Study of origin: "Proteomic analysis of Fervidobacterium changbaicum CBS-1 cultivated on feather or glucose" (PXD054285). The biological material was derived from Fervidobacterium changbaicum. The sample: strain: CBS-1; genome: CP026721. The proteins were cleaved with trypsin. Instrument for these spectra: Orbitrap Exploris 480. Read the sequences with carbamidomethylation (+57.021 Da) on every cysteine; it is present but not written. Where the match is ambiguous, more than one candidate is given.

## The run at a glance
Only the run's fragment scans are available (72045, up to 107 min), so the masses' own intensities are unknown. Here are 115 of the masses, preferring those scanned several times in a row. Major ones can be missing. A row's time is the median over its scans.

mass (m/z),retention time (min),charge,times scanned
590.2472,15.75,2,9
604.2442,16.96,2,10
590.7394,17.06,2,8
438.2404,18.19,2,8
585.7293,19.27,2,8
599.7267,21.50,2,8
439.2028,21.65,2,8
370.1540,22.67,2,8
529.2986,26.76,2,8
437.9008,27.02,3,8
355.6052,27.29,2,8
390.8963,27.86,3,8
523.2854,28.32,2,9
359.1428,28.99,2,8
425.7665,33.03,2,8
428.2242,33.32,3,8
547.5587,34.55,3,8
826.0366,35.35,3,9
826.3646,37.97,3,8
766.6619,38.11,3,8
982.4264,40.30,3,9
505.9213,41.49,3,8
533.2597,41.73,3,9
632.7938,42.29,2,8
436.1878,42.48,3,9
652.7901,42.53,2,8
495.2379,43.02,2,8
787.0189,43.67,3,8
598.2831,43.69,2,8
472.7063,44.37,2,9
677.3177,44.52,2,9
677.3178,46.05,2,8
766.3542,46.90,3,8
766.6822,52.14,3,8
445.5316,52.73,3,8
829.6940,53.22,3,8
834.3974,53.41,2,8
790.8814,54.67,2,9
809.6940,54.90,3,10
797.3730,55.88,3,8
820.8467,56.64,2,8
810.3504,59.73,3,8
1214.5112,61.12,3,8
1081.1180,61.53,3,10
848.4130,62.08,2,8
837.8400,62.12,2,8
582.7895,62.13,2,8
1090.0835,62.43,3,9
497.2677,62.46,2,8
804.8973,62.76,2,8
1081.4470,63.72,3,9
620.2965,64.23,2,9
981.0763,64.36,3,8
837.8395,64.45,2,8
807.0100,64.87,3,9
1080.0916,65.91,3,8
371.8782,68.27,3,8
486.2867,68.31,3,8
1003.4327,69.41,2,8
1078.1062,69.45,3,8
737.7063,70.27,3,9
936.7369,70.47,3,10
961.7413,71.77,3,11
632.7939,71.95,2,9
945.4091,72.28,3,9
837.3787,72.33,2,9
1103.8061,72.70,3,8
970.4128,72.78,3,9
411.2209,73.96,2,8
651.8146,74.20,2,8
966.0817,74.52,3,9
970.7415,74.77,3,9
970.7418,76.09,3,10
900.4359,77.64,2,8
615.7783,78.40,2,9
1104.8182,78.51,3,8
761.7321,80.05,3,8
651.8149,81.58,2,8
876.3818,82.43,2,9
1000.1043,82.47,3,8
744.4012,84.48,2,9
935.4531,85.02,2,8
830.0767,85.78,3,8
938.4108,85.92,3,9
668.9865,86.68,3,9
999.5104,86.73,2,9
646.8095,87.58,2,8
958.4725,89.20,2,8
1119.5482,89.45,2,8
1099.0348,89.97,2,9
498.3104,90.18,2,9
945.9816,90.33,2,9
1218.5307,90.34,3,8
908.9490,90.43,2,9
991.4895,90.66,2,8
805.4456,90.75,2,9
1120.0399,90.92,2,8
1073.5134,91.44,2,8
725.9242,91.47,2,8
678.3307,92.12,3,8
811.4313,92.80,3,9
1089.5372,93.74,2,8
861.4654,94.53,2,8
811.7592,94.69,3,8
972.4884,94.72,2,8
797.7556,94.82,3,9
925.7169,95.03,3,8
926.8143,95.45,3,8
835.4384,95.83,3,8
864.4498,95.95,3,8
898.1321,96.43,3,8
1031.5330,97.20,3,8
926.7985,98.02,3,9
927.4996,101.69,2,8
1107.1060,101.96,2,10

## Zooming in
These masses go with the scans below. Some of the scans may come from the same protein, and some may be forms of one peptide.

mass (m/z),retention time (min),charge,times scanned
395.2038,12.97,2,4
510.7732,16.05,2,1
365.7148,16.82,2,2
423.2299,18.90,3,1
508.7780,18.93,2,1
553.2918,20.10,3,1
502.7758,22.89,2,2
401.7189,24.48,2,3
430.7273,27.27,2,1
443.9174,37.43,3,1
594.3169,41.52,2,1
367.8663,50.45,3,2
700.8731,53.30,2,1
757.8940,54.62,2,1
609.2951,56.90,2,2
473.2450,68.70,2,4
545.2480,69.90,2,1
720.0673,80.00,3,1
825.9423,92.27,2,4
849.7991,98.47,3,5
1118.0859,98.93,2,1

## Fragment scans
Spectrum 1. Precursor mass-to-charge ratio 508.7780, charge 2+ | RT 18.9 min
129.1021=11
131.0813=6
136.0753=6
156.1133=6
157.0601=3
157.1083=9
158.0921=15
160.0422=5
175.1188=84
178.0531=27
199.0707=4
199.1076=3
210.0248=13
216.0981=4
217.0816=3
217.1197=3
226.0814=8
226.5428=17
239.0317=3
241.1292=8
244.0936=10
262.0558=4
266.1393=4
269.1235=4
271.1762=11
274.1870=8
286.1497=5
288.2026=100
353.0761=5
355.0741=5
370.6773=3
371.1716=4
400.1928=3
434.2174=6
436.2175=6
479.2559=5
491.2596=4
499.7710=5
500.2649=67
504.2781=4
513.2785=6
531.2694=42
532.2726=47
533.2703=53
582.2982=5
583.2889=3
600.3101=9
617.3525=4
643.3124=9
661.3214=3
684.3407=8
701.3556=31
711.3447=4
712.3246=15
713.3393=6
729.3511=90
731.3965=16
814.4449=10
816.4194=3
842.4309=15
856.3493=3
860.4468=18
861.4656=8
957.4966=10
Marked peaks: [(157.1083, "y1-H2O"), (158.0921, "y1-NH3"), (175.1188, "y1"), (199.0707, "SE-H2O internal"), (216.0981, "EN-CO internal"), (217.0816, "SE internal"), (226.0814, "EN-H2O internal"), (244.0936, "EN internal"), (269.1235, "b2-NH3"), (271.1762, "y2-NH3"), (286.1497, "b2"), (288.2026, "y2"), (400.1928, "b3"), (499.7710, "precursor-H2O++"), (500.2649, "precursor-NH3++"), (504.2781, "y4"), (513.2785, "b4"), (582.2982, "b5-H2O"), (583.2889, "b5-NH3"), (600.3101, "b5"), (617.3525, "y5"), (701.3556, "a6"), (711.3447, "b6-H2O"), (712.3246, "b6-NH3"), (729.3511, "b6"), (731.3965, "y6"), (814.4449, "a7"), (842.4309, "b7"), (860.4468, "y7")]
Proposed peptide: RENLSEIR (confidence 99%)

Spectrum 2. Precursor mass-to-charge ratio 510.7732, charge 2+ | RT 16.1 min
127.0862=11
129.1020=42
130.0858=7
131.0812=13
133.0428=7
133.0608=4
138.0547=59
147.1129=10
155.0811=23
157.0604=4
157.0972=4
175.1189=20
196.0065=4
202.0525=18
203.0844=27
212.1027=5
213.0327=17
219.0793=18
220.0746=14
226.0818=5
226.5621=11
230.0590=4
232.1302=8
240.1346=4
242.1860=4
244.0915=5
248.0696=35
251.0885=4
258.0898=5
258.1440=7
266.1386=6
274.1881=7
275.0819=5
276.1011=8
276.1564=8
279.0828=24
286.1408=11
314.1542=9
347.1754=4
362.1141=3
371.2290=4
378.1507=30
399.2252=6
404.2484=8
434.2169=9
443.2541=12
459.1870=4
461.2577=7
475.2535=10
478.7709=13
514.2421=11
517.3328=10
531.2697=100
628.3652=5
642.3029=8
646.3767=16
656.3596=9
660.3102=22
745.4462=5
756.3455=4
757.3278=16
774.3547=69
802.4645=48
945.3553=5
Marked peaks: [(129.1020, "y1-H2O"), (130.0858, "y1-NH3"), (147.1129, "y1"), (155.0811, "b2-CH4SO"), (212.1027, "b3-CH4SO"), (219.0793, "b2"), (258.0898, "b3-H2O"), (258.1440, "y2-H2O"), (276.1011, "b3"), (276.1564, "y2"), (404.2484, "y3"), (443.2541, "y8-CH4SO++"), (475.2535, "y8++"), (478.7709, "precursor-CH4SO++"), (517.3328, "y4"), (628.3652, "y5-H2O"), (646.3767, "y5"), (745.4462, "y6"), (802.4645, "y7")]
Proposed peptide: AM(+15.99)GVELKEK (confidence 99%)

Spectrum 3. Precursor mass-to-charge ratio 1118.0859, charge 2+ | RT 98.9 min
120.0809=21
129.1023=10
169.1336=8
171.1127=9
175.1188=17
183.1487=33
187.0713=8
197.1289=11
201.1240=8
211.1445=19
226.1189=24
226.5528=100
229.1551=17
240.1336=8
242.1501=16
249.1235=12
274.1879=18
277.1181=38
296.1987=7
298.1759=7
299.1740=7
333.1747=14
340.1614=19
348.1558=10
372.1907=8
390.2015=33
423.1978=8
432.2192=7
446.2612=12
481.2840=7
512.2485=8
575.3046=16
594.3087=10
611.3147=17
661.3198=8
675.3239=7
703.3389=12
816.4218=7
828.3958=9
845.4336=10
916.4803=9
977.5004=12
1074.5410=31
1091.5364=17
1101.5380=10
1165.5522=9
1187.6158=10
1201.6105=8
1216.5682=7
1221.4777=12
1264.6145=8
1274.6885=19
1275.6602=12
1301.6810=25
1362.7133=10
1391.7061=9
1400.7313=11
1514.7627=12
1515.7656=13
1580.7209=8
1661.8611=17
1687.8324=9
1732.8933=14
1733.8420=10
Marked peaks: [(120.0809, "imm. F"), (129.1023, "y1-H2O"), (249.1235, "a2"), (277.1181, "b2"), (333.1747, "y3"), (372.1907, "b3-H2O"), (390.2015, "b3"), (446.2612, "y4"), (575.3046, "y5"), (594.3087, "y11++"), (916.4803, "y8"), (1074.5410, "y10"), (1187.6158, "y11"), (1201.6105, "b11-NH3"), (1301.6810, "y12"), (1400.7313, "y13"), (1514.7627, "y14"), (1515.7656, "y14 isotope"), (1661.8611, "y15"), (1732.8933, "y16")]
Proposed peptide: EFLIAFNVNLGTNNIEIADK (confidence 99%)

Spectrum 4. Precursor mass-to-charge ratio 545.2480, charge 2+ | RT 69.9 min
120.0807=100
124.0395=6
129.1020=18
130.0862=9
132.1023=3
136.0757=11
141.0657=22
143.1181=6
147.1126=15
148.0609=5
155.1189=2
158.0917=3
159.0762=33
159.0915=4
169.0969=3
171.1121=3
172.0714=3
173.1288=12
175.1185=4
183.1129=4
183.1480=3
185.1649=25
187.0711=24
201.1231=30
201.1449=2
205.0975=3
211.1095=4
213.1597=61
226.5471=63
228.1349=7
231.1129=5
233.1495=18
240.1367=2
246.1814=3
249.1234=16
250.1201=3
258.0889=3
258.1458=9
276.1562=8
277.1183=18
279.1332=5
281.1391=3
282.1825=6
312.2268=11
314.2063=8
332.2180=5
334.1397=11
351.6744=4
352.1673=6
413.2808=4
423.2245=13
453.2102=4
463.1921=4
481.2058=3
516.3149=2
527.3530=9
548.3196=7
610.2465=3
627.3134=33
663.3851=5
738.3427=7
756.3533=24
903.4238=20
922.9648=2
Marked peaks: [(120.0807, "imm. F"), (129.1020, "y1-H2O"), (130.0862, "y1-NH3"), (147.1126, "y1"), (159.0762, "a2"), (187.0711, "b2"), (258.1458, "y2-H2O"), (276.1562, "y2"), (334.1397, "b3"), (352.1673, "GFF internal"), (423.2245, "y3"), (481.2058, "FEGF internal"), (627.3134, "y5"), (738.3427, "y6-H2O"), (756.3533, "y6"), (903.4238, "y7")]
Proposed peptide: GEFEGFFEK (confidence 99%)

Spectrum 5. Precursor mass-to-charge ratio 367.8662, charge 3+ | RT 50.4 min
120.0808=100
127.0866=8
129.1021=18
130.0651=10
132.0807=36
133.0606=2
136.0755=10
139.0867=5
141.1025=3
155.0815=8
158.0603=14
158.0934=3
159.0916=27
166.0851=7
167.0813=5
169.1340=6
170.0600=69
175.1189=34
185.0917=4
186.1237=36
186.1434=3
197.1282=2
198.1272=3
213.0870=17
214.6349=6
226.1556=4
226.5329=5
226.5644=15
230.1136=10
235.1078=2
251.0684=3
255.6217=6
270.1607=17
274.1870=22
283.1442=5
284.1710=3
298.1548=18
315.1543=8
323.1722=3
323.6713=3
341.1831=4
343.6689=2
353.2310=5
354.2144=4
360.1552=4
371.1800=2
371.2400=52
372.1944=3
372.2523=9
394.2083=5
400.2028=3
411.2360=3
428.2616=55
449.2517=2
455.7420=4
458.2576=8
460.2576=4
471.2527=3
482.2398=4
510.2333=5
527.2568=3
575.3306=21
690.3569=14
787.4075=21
Marked peaks: [(120.0808, "imm. F"), (127.0866, "GP-CO internal"), (155.0815, "GP internal"), (158.0934, "b2++"), (159.0916, "imm. W"), (169.1340, "PV-CO internal"), (175.1189, "y1"), (185.0917, "PD-CO internal"), (186.1237, "y3++"), (197.1282, "PV internal"), (213.0870, "PD internal"), (214.6349, "y4++"), (226.1556, "KP internal"), (255.6217, "b4-NH3++"), (274.1870, "y2"), (298.1548, "b2-NH3"), (341.1831, "KPD internal"), (353.2310, "y3-H2O"), (354.2144, "y3-NH3"), (360.1552, "PDF internal"), (371.2400, "y3"), (394.2083, "y7++"), (411.2360, "y4-NH3"), (428.2616, "y4"), (449.2517, "y8-H2O++"), (458.2576, "y8++"), (510.2333, "b4-NH3"), (527.2568, "b4"), (575.3306, "y5"), (690.3569, "y6"), (787.4075, "y7")]
Proposed peptide: WKPDFGPVR (confidence 99%)

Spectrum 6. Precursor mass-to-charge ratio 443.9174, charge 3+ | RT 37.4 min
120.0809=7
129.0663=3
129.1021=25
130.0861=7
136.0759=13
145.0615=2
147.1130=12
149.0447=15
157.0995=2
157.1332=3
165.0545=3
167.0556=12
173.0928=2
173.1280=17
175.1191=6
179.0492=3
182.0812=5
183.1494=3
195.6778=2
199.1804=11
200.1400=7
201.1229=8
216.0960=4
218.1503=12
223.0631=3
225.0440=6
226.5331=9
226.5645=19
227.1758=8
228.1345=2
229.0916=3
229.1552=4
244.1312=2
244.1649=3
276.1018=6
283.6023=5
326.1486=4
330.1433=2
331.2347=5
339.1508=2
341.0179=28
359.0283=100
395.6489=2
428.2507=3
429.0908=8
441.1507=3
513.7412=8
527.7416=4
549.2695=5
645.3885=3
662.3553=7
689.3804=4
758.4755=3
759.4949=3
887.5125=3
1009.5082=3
Marked peaks: [(129.1021, "y1-H2O"), (130.0861, "y1-NH3"), (147.1130, "y1"), (200.1400, "y2-H2O"), (201.1229, "y2-NH3"), (216.0960, "b2"), (218.1503, "y2"), (330.1433, "b3"), (331.2347, "y3"), (645.3885, "y6"), (758.4755, "y7"), (887.5125, "y8")]
Proposed peptide: TNNIEIADKIAK (confidence 90%)

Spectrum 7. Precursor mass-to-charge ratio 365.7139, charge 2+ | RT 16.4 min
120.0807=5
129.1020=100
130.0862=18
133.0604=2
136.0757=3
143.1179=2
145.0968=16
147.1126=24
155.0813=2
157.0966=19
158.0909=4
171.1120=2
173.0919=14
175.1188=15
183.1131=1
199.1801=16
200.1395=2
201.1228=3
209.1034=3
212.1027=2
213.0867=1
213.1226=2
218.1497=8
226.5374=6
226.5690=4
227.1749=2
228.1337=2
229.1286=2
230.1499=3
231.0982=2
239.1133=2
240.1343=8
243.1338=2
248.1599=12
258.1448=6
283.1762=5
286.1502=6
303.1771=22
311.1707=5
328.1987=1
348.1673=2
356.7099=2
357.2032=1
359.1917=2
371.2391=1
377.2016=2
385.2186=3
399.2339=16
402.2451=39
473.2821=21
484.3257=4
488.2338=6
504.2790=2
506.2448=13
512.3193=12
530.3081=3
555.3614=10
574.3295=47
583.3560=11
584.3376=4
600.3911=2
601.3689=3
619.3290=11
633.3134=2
Marked peaks: [(129.1020, "a2"), (143.1179, "AV-CO internal"), (145.0968, "TA-CO internal"), (155.0813, "TA-H2O internal"), (157.0966, "b2"), (158.0909, "y1-NH3"), (171.1120, "AV internal"), (173.0919, "TA internal"), (175.1188, "y1"), (183.1131, "VT-H2O internal"), (201.1228, "VT internal"), (228.1337, "AVG internal"), (229.1286, "y2-NH3"), (230.1499, "a3"), (240.1343, "b3-H2O"), (258.1448, "b3"), (286.1502, "y3-NH3"), (303.1771, "y3"), (311.1707, "b4-H2O"), (328.1987, "y7-H2O++"), (356.7099, "precursor-H2O++"), (357.2032, "precursor-NH3++"), (385.2186, "y4-NH3"), (402.2451, "y4"), (473.2821, "y5"), (574.3295, "y6")]
Proposed peptide: GVTAVGAR (confidence 99%)

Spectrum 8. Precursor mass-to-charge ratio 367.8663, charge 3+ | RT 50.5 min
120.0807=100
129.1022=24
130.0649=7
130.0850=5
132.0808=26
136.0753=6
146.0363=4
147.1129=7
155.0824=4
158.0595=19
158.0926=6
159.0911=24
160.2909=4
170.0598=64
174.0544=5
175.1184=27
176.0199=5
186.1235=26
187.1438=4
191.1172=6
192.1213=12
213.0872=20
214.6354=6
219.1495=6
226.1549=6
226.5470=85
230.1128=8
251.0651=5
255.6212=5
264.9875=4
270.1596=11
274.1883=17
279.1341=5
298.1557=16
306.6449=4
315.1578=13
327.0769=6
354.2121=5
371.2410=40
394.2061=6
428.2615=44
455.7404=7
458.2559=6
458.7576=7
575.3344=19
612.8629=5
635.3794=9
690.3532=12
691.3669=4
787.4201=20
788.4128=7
The same precursor as scan 5 and at about the same time. Shared peaks include scan 5's y3++, y4, y4++, y5, y6, y7, y7++ and y8++.
Marked peaks: [(120.0807, "imm. F"), (155.0824, "GP internal"), (158.0926, "b2++"), (159.0911, "imm. W"), (175.1184, "y1"), (186.1235, "y3++"), (213.0872, "PD internal"), (214.6354, "y4++"), (226.1549, "KP internal"), (255.6212, "b4-NH3++"), (274.1883, "y2"), (298.1557, "b2-NH3"), (354.2121, "y3-NH3"), (371.2410, "y3"), (394.2061, "y7++"), (428.2615, "y4"), (458.2559, "y8++"), (575.3344, "y5"), (690.3532, "y6"), (787.4201, "y7")]
Proposed peptide: WKPDFGPVR (confidence 99%)

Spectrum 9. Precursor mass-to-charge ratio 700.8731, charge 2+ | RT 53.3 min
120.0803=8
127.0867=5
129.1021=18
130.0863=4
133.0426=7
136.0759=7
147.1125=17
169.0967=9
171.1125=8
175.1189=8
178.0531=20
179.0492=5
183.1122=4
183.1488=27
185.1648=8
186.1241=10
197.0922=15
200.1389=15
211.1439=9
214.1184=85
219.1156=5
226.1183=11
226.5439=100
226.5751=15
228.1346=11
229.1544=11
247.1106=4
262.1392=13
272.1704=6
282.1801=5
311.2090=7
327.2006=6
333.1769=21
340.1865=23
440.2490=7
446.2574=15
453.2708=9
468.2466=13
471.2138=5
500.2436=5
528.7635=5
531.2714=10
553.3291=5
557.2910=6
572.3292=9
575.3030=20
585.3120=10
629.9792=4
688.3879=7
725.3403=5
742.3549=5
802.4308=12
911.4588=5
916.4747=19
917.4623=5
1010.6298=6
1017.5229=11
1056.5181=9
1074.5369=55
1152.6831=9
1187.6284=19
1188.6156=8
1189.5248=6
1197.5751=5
Relative to scan 3, the neutral mass is about 834.43 Da lighter. Shared peaks include scan 3's y3, y4, y5, y8, y10 and y11.
Marked peaks: [(129.1021, "y1-H2O"), (130.0863, "y1-NH3"), (147.1125, "y1"), (171.1125, "LG internal"), (186.1241, "a2"), (197.0922, "b2-NH3"), (200.1389, "NL-CO internal"), (214.1184, "b2"), (228.1346, "NL internal"), (262.1392, "y2"), (327.2006, "b3"), (333.1769, "y3"), (446.2574, "y4"), (468.2466, "b5-NH3"), (528.7635, "y10-H2O++"), (557.2910, "y5-H2O"), (575.3030, "y5"), (585.3120, "y11-H2O++"), (688.3879, "y6"), (802.4308, "y7"), (916.4747, "y8"), (1017.5229, "y9"), (1074.5369, "y10"), (1187.6284, "y11")]
Proposed peptide: VNLGTNNIEIADK (confidence 99%)

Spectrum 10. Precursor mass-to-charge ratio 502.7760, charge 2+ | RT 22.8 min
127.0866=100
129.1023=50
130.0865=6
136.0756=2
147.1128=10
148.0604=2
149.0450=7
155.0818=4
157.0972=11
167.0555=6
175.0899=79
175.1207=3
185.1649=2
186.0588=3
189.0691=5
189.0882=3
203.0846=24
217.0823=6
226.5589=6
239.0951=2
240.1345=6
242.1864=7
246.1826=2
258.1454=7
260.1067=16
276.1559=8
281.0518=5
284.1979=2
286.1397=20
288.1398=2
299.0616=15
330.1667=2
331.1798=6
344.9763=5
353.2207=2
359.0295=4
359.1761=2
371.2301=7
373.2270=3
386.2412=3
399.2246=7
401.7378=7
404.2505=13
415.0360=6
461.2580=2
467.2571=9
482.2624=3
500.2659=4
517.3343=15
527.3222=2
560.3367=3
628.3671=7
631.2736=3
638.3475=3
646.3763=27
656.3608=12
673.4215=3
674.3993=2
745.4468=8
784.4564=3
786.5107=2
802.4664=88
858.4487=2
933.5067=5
Against scan 2, the neutral mass is about 15.99 Da lighter. Shared peaks include that scan's y1, y2, y3, y4, y5, y6 and y7. Shifted by that mass, divided by the ion's charge: scan 2's b2 to 203.0846, b3 to 260.1067, y8++ to 467.2571.
Marked peaks: [(129.1023, "y1-H2O"), (130.0865, "y1-NH3"), (147.1128, "y1"), (157.0972, "GV internal"), (175.0899, "a2"), (189.0691, "MG internal"), (203.0846, "b2"), (242.1864, "LK internal"), (258.1454, "y2-H2O"), (260.1067, "b3"), (276.1559, "y2"), (286.1397, "GVE internal"), (288.1398, "MGV internal"), (331.1798, "a4"), (353.2207, "ELK-H2O internal"), (359.1761, "b4"), (371.2301, "ELK internal"), (373.2270, "y6++"), (386.2412, "y3-H2O"), (399.2246, "GVEL internal"), (401.7378, "y7++"), (404.2505, "y3"), (467.2571, "y8++"), (517.3343, "y4"), (628.3671, "y5-H2O"), (646.3763, "y5"), (745.4468, "y6"), (784.4564, "y7-H2O"), (802.4664, "y7"), (933.5067, "y8")]
Proposed peptide: AMGVELKEK (confidence 99%)

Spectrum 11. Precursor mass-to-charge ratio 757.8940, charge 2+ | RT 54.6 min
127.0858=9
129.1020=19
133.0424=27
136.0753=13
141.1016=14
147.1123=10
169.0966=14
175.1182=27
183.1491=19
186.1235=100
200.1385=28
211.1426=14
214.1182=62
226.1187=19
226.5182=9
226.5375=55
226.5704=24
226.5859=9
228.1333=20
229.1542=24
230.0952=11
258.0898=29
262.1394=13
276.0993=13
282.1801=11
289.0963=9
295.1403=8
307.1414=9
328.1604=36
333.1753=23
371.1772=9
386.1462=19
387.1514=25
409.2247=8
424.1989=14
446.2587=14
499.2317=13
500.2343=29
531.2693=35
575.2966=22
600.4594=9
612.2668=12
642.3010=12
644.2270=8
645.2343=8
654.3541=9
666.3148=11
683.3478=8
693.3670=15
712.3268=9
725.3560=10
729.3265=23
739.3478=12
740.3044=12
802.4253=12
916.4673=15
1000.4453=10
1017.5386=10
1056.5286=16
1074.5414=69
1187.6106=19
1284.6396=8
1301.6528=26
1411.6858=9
Compared with scan 9, this peptide measures about 114.04 Da heavier. Recurring here: that scan's y2, y3, y4, y5, y7, y8, y10 and y11. Moved by the same mass: that scan's b2 to 328.1604 (b3 here).
Marked peaks: [(129.1020, "y1-H2O"), (147.1123, "y1"), (186.1235, "a2"), (214.1182, "b2"), (262.1394, "y2"), (328.1604, "b3"), (333.1753, "y3"), (446.2587, "y4"), (575.2966, "y5"), (802.4253, "y7"), (916.4673, "y8"), (1056.5286, "y10-H2O"), (1074.5414, "y10"), (1187.6106, "y11"), (1284.6396, "y12-NH3"), (1301.6528, "y12")]
Proposed peptide: NVNLGTNNIEIADK (confidence 99%)

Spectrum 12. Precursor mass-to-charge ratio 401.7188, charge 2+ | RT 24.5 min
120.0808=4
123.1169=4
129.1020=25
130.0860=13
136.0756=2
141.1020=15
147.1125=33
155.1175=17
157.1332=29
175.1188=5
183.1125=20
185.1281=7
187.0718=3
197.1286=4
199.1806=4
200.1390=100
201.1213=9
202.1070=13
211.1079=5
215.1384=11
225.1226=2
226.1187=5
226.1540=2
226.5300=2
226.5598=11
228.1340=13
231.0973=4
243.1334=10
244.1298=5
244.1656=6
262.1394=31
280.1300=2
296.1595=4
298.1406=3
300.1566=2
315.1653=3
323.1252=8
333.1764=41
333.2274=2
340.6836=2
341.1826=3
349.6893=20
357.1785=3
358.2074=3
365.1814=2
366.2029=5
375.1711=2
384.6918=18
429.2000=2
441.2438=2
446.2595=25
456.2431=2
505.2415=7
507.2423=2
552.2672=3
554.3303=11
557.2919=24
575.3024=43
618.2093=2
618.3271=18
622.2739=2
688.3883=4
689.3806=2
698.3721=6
Against scan 9, this peptide measures about 598.31 Da lighter. The peaks in common include scan 9's y1, y2, y3, y4, y5 and y6.
Marked peaks: [(129.1020, "y1-H2O"), (130.0860, "y1-NH3"), (147.1125, "y1"), (157.1332, "IA-CO internal"), (185.1281, "IA internal"), (187.0718, "AD internal"), (200.1390, "a2"), (211.1079, "b2-NH3"), (215.1384, "IE-CO internal"), (225.1226, "IE-H2O internal"), (228.1340, "b2"), (243.1334, "IE internal"), (244.1298, "y2-H2O"), (262.1394, "y2"), (300.1566, "IAD internal"), (315.1653, "y3-H2O"), (333.1764, "y3"), (357.1785, "b3"), (429.2000, "EIAD internal"), (446.2595, "y4"), (557.2919, "y5-H2O"), (575.3024, "y5"), (688.3883, "y6")]
Proposed peptide: NIEIADK (confidence 99%)

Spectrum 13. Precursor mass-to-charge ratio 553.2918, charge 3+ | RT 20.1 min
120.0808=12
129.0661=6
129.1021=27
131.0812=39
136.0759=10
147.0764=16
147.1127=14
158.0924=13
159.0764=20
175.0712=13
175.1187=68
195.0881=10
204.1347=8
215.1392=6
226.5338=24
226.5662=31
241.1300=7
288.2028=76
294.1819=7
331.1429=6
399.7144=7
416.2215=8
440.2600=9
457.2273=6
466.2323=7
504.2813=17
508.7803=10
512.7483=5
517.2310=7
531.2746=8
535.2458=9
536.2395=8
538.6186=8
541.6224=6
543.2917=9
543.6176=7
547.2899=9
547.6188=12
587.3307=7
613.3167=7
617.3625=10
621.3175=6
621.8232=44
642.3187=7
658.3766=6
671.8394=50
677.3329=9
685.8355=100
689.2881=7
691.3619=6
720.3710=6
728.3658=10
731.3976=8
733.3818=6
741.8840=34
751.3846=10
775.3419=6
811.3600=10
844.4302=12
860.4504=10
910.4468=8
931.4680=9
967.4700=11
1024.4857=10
Compared with scan 1, this peptide measures about 641.31 Da heavier. Recurring here: scan 1's y1, y2, y4, y5, y6 and y7.
Marked peaks: [(131.0812, "a2"), (158.0924, "y1-NH3"), (159.0764, "b2"), (175.1187, "y1"), (288.2028, "y2"), (399.7144, "b7++"), (416.2215, "b4"), (504.2813, "y4"), (508.7803, "y8++"), (512.7483, "b9-NH3++"), (547.2899, "precursor-H2O+++"), (547.6188, "precursor-NH3+++"), (613.3167, "y10-NH3++"), (617.3625, "y5"), (621.3175, "b11++"), (621.8232, "y10++"), (642.3187, "b6"), (677.3329, "b12-NH3++"), (685.8355, "b12++"), (691.3619, "y11-NH3++"), (731.3976, "y6"), (733.3818, "b13-H2O++"), (741.8840, "y12-NH3++"), (860.4504, "y7"), (910.4468, "b8-NH3"), (1024.4857, "b9-NH3")]
Proposed peptide: SATRPERENLSEIR (confidence 99%)

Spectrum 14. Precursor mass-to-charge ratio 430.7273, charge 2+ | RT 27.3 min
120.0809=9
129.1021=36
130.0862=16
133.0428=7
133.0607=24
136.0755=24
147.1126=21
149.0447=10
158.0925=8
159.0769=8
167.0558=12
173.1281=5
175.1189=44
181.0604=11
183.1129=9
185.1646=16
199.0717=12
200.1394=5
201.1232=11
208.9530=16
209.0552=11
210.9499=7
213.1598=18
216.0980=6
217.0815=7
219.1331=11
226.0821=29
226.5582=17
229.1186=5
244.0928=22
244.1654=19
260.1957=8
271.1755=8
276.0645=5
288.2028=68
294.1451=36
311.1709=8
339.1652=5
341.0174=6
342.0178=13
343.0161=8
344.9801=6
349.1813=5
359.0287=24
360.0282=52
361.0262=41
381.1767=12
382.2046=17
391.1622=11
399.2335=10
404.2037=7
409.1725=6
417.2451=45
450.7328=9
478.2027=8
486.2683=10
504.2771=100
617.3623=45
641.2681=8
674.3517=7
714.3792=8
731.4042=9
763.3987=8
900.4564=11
Marked peaks: [(158.0925, "y1-NH3"), (175.1189, "y1"), (216.0980, "a2"), (226.0821, "b2-H2O"), (244.0928, "b2"), (271.1755, "y2-NH3"), (288.2028, "y2"), (339.1652, "b3-H2O"), (399.2335, "y3-H2O"), (417.2451, "y3"), (486.2683, "y4-H2O"), (504.2771, "y4"), (617.3623, "y5"), (714.3792, "y6-NH3"), (731.4042, "y6")]
Proposed peptide: ENLSEIR (confidence 50%) / ENISELR (confidence 50%)

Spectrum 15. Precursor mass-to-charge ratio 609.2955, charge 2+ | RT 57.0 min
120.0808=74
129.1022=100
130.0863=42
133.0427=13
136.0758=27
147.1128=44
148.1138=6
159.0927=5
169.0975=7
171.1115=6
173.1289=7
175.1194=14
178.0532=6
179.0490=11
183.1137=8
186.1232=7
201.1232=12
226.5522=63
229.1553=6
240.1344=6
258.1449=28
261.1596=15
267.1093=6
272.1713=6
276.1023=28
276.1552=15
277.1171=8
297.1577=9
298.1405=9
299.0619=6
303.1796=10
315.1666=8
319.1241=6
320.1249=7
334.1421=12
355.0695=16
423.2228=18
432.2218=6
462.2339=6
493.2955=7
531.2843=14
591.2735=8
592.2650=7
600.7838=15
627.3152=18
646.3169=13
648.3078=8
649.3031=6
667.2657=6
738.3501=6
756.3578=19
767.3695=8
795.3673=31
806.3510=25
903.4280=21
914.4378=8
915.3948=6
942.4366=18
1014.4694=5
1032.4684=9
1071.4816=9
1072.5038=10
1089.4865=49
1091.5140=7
Compared with scan 4, the neutral mass is about 128.09 Da heavier. Recurring here: scan 4's y1, y2, y3, y5, y6 and y7. Moved by the same mass: that scan's b2 to 315.1666 (b3 here), b3 to 462.2339 (b4 here).
Marked peaks: [(120.0808, "imm. F"), (129.1022, "y1-H2O"), (130.0863, "y1-NH3"), (147.1128, "y1"), (169.0975, "b2-NH3"), (186.1232, "b2"), (258.1449, "y2-H2O"), (276.1552, "y2"), (277.1171, "EF internal"), (297.1577, "b3-H2O"), (298.1405, "b3-NH3"), (315.1666, "b3"), (334.1421, "GEF internal"), (423.2228, "y3"), (462.2339, "b4"), (591.2735, "b5"), (600.7838, "precursor-NH3++"), (627.3152, "y5"), (648.3078, "b6"), (738.3501, "y6-H2O"), (756.3578, "y6"), (767.3695, "a7"), (795.3673, "b7"), (903.4280, "y7"), (914.4378, "a8"), (942.4366, "b8"), (1014.4694, "y8-H2O"), (1032.4684, "y8"), (1071.4816, "b9"), (1089.4865, "y9")]
Proposed peptide: KGEFEGFFEK (confidence 99%)

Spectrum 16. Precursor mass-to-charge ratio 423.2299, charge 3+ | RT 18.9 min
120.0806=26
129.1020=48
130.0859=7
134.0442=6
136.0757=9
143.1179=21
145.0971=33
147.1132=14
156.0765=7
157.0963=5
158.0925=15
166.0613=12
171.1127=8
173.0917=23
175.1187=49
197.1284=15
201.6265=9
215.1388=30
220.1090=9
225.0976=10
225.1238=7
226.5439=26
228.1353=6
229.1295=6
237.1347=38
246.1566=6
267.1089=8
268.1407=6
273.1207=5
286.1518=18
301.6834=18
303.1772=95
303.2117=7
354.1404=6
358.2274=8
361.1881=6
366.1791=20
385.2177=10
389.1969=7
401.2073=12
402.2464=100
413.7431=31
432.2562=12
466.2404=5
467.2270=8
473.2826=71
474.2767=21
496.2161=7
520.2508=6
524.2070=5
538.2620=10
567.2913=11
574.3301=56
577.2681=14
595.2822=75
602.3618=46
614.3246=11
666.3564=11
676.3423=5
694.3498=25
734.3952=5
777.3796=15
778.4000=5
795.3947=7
Against scan 7, the neutral mass is about 537.25 Da heavier. The peaks in common include scan 7's y1, y3, y4, y5 and y6. Shifted by that mass: that scan's b2 to 694.3498 (b7 here), b3 to 795.3947 (b8 here).
Marked peaks: [(129.1020, "GV-CO internal"), (143.1179, "AV-CO internal"), (145.0971, "TA-CO internal"), (157.0963, "GV internal"), (158.0925, "y1-NH3"), (171.1127, "AV internal"), (173.0917, "TA internal"), (175.1187, "y1"), (201.6265, "y4++"), (228.1353, "AGV internal"), (229.1295, "y2-NH3"), (237.1347, "b2"), (246.1566, "y2"), (267.1089, "HE internal"), (286.1518, "y3-NH3"), (303.1772, "y3"), (366.1791, "b3"), (385.2177, "y4-NH3"), (389.1969, "b8-H2O++"), (402.2464, "y4"), (467.2270, "b4"), (473.2826, "y5"), (520.2508, "b5-H2O"), (538.2620, "b5"), (567.2913, "a6"), (574.3301, "y6"), (577.2681, "b6-H2O"), (595.2822, "b6"), (666.3564, "a7"), (676.3423, "b7-H2O"), (694.3498, "b7"), (795.3947, "b8")]
Proposed peptide: VHETAGVTAVGAR (confidence 99%)

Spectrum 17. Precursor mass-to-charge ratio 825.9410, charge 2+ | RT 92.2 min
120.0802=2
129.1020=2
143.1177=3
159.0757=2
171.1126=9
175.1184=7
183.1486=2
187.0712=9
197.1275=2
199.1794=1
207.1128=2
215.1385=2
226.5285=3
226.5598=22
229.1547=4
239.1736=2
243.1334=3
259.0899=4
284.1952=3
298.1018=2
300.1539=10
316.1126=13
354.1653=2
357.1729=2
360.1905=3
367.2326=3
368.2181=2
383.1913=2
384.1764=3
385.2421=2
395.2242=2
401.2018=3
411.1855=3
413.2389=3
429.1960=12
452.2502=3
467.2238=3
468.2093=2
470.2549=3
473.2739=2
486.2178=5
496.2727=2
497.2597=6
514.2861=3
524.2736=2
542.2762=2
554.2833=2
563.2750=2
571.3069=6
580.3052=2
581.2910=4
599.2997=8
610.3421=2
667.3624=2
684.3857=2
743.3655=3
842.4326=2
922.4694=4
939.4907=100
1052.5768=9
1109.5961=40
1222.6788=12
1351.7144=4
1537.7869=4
Marked peaks: [(143.1177, "a2"), (159.0757, "GE-CO internal"), (171.1126, "b2"), (175.1184, "y1"), (187.0712, "GE internal"), (197.1275, "PV internal"), (215.1385, "EL-CO internal"), (243.1334, "EL internal"), (259.0899, "EE internal"), (284.1952, "LGI internal"), (298.1018, "GEE-H2O internal"), (300.1539, "b3"), (316.1126, "GEE internal"), (360.1905, "PVY internal"), (367.2326, "GIPV internal"), (401.2018, "a4"), (411.1855, "b4-H2O"), (413.2389, "ELGI internal"), (429.1960, "b4"), (467.2238, "y3"), (470.2549, "y7++"), (473.2739, "IPVY internal"), (514.2861, "a5"), (524.2736, "b5-H2O"), (542.2762, "b5"), (563.2750, "y4-NH3"), (571.3069, "a6"), (580.3052, "y4"), (581.2910, "b6-H2O"), (599.2997, "b6"), (667.3624, "y11-H2O++"), (743.3655, "y5"), (842.4326, "y6"), (922.4694, "y7-NH3"), (939.4907, "y7"), (1052.5768, "y8"), (1109.5961, "y9"), (1222.6788, "y10"), (1351.7144, "y11"), (1537.7869, "y13")]
Proposed peptide: IGEELGIPVYLYER (confidence 99%)

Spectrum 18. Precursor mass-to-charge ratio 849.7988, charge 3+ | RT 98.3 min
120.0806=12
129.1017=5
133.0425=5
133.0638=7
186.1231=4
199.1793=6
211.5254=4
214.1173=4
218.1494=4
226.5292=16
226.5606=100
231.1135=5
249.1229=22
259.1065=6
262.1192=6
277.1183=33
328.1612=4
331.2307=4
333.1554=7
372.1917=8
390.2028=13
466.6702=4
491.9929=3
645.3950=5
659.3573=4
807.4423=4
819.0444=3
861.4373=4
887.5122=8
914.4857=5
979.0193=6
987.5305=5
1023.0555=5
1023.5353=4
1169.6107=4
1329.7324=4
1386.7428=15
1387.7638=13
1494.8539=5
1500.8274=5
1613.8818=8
Against scan 3, this peptide measures about 312.22 Da heavier. Recurring here: scan 3's b2 and b3. Moved by the same mass: that scan's y3 to 645.3950 (y6 here), y5 to 887.5122 (y8 here), y10 to 1386.7428 (y13 here), y12 to 1613.8818 (y15 here).
Marked peaks: [(120.0806, "imm. F"), (129.1017, "y1-H2O"), (186.1231, "NV-CO internal"), (214.1173, "NV internal"), (218.1494, "y2"), (249.1229, "a2"), (259.1065, "b2-H2O"), (262.1192, "FN internal"), (277.1183, "b2"), (328.1612, "NVN internal"), (331.2307, "y3"), (333.1554, "AFN internal"), (372.1917, "b3-H2O"), (390.2028, "b3"), (645.3950, "y6"), (807.4423, "y15++"), (887.5122, "y8"), (979.0193, "y18-NH3++"), (987.5305, "y18++"), (1023.0555, "y19++"), (1329.7324, "y12"), (1386.7428, "y13"), (1613.8818, "y15")]
Proposed peptide: EFLIAFNVNLGTNNIEIADKIAK (confidence 99%)

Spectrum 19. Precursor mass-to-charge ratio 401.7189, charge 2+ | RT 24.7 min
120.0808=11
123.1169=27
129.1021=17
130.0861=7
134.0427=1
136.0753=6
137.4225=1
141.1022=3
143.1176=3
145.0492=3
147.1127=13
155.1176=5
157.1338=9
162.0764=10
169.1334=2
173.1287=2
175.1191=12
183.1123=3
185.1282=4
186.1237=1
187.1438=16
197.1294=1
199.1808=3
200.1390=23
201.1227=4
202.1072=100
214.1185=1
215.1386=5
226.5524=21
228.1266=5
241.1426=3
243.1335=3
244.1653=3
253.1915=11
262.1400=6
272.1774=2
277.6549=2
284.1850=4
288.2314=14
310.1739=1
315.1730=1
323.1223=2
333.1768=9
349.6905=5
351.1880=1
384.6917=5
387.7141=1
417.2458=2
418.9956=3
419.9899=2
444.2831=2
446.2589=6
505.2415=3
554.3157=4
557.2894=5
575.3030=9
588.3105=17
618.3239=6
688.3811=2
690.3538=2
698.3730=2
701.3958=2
The same precursor as scan 12 and at about the same time. Shared peaks include that scan's y1, y2, y3, y4, y5 and y6.
Marked peaks: [(129.1021, "y1-H2O"), (130.0861, "y1-NH3"), (147.1127, "y1"), (200.1390, "a2"), (262.1400, "y2"), (333.1768, "y3"), (446.2589, "y4"), (557.2894, "y5-H2O"), (575.3030, "y5"), (688.3811, "y6")]
Proposed peptide: NIEIADK (confidence 99%)

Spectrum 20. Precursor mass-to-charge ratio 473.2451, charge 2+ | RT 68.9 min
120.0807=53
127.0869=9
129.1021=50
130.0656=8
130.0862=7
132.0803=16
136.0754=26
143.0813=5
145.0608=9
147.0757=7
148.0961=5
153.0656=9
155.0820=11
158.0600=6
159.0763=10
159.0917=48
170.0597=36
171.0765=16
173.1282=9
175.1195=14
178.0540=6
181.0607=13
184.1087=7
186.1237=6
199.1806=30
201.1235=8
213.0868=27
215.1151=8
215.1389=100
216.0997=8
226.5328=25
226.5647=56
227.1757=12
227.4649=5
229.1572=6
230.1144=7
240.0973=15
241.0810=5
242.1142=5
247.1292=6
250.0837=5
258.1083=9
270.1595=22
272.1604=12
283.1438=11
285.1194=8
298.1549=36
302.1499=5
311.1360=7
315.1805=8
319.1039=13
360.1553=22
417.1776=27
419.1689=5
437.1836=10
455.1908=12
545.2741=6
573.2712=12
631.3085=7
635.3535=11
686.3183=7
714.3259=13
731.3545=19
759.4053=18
Compared with scan 5, the neutral mass is about 156.10 Da lighter. Shifted by that mass: scan 5's y3 to 215.1389 (y2 here), y4 to 272.1604 (y3 here), y7 to 631.3085 (y6 here).
Marked peaks: [(120.0807, "imm. F"), (159.0917, "imm. W"), (215.1389, "y2"), (272.1604, "y3"), (298.1549, "b2-NH3"), (302.1499, "FGP internal"), (315.1805, "b2"), (360.1553, "PDF internal"), (417.1776, "PDFG internal"), (631.3085, "y6"), (714.3259, "b6-NH3"), (731.3545, "b6"), (759.4053, "y7")]
Proposed peptide: WKPDFGPV (confidence 90%)

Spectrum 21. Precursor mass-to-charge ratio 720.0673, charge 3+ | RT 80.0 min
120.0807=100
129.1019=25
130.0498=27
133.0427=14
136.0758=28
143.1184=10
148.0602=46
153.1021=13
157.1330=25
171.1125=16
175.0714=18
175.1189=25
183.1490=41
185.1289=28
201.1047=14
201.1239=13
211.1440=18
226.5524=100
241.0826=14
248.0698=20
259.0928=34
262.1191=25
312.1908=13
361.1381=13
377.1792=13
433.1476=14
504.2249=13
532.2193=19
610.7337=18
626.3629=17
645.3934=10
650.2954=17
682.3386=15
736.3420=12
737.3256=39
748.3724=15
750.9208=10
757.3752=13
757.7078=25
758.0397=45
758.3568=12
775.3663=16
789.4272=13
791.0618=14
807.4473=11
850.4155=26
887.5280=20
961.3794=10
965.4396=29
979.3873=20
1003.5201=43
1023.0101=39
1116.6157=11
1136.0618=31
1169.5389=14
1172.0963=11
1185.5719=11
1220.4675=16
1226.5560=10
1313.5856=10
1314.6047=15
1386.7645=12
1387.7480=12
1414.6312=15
Compared with scan 18, this peptide measures about 389.19 Da lighter. Shared peaks include scan 18's y6, y8, y13 and y15++.
Marked peaks: [(120.0807, "imm. F"), (129.1019, "y1-H2O"), (157.1330, "a2"), (185.1289, "b2"), (201.1239, "y2-NH3"), (645.3934, "y6"), (807.4473, "y15++"), (887.5280, "y8"), (1386.7645, "y13")]
Proposed peptide: IAFNVNLGTNNIEIADKIAK (confidence 75%)

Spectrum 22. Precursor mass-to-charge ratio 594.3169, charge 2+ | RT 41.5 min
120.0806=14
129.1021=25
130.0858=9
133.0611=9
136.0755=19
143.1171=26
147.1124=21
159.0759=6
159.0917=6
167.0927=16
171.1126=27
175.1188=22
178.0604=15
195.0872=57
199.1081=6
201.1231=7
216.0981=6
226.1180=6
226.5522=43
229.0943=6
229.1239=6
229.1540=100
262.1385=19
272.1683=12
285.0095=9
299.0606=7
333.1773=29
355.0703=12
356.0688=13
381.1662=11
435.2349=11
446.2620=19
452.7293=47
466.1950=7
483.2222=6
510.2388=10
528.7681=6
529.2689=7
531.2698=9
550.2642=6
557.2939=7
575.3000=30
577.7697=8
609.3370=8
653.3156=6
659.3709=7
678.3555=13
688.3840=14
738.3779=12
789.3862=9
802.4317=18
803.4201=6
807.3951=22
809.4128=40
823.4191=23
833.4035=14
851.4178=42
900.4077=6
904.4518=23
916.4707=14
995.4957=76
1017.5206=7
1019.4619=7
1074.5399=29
Compared with scan 9, the neutral mass is about 213.11 Da lighter. The peaks in common include that scan's y3, y4, y5, y6, y7, y8, y9 and y10.
Marked peaks: [(129.1021, "y1-H2O"), (130.0858, "y1-NH3"), (143.1171, "a2"), (147.1124, "y1"), (171.1126, "b2"), (262.1385, "y2"), (333.1773, "y3"), (446.2620, "y4"), (483.2222, "b5-NH3"), (528.7681, "y10-H2O++"), (529.2689, "y10-H2O++ isotope"), (557.2939, "y5-H2O"), (575.3000, "y5"), (688.3840, "y6"), (802.4317, "y7"), (916.4707, "y8"), (1017.5206, "y9"), (1074.5399, "y10")]
Proposed peptide: LGTNNIEIADK (confidence 99%)

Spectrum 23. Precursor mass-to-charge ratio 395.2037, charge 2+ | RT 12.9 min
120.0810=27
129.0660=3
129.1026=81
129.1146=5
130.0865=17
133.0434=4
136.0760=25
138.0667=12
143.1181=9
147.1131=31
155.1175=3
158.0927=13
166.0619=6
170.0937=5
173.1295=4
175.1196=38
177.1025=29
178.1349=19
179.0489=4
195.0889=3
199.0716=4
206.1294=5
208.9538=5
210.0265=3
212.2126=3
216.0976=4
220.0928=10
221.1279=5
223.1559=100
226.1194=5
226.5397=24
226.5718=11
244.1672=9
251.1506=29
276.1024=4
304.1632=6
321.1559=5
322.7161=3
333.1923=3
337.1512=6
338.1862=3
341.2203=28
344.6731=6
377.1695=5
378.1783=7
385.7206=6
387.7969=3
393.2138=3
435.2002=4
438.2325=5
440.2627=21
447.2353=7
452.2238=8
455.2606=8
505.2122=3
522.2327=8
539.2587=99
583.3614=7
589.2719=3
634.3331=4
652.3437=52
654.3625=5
Marked peaks: [(129.1146, "imm. R"), (136.0760, "imm. Y"), (158.0927, "y1-NH3"), (175.1196, "y1"), (223.1559, "a2"), (251.1506, "b2"), (321.1559, "y2-NH3"), (338.1862, "b3"), (378.1783, "y3-NH3"), (435.2002, "y4-NH3"), (452.2238, "b5"), (522.2327, "y5-NH3"), (539.2587, "y5"), (634.3331, "y6-H2O"), (652.3437, "y6")]
Proposed peptide: HISGGYR (confidence 99%)

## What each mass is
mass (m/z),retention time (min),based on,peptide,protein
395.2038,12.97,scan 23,HISGGYR,ftcD
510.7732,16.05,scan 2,AM(+15.99)GVELKEK,ftcD
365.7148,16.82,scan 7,GVTAVGAR,ftcD
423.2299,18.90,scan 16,VHETAGVTAVGAR,ftcD
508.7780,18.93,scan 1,RENLSEIR,ftcD
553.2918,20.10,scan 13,SATRPERENLSEIR,ftcD
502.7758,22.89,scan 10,AMGVELKEK,ftcD
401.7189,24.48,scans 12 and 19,NIEIADK,ftcD
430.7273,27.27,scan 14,ENLSEIR (I or L uncertain),ftcD
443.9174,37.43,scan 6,TNNIEIADKIAK,ftcD
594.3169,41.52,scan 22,LGTNNIEIADK,ftcD
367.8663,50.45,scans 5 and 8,WKPDFGPVR,ftcD
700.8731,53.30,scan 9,VNLGTNNIEIADK,ftcD
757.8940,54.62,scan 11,NVNLGTNNIEIADK,ftcD
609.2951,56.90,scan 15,KGEFEGFFEK,ftcD
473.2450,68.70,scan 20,WKPDFGPV,ftcD
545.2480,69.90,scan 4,GEFEGFFEK,ftcD
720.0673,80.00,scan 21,IAFNVNLGTNNIEIADKIAK (uncertain),"ftcD, if the peptide is right"
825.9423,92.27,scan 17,IGEELGIPVYLYER,ftcD
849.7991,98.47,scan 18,EFLIAFNVNLGTNNIEIADKIAK,ftcD
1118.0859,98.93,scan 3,EFLIAFNVNLGTNNIEIADK,ftcD

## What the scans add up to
- Scans 1, 2, 3, 4, 5, 6, 7, 8, 9, 10, 11, 12, 13, 14, 15, 16, 17, 18, 19, 20, 22 and 23: 19 peptides of glutamate formimidoyltransferase (ftcD, A0ABX5QQN5). These scans cover residues 114-151, 157-201, 205-211 and 215-223 of its 303 residues. Scan 21 may belong here too.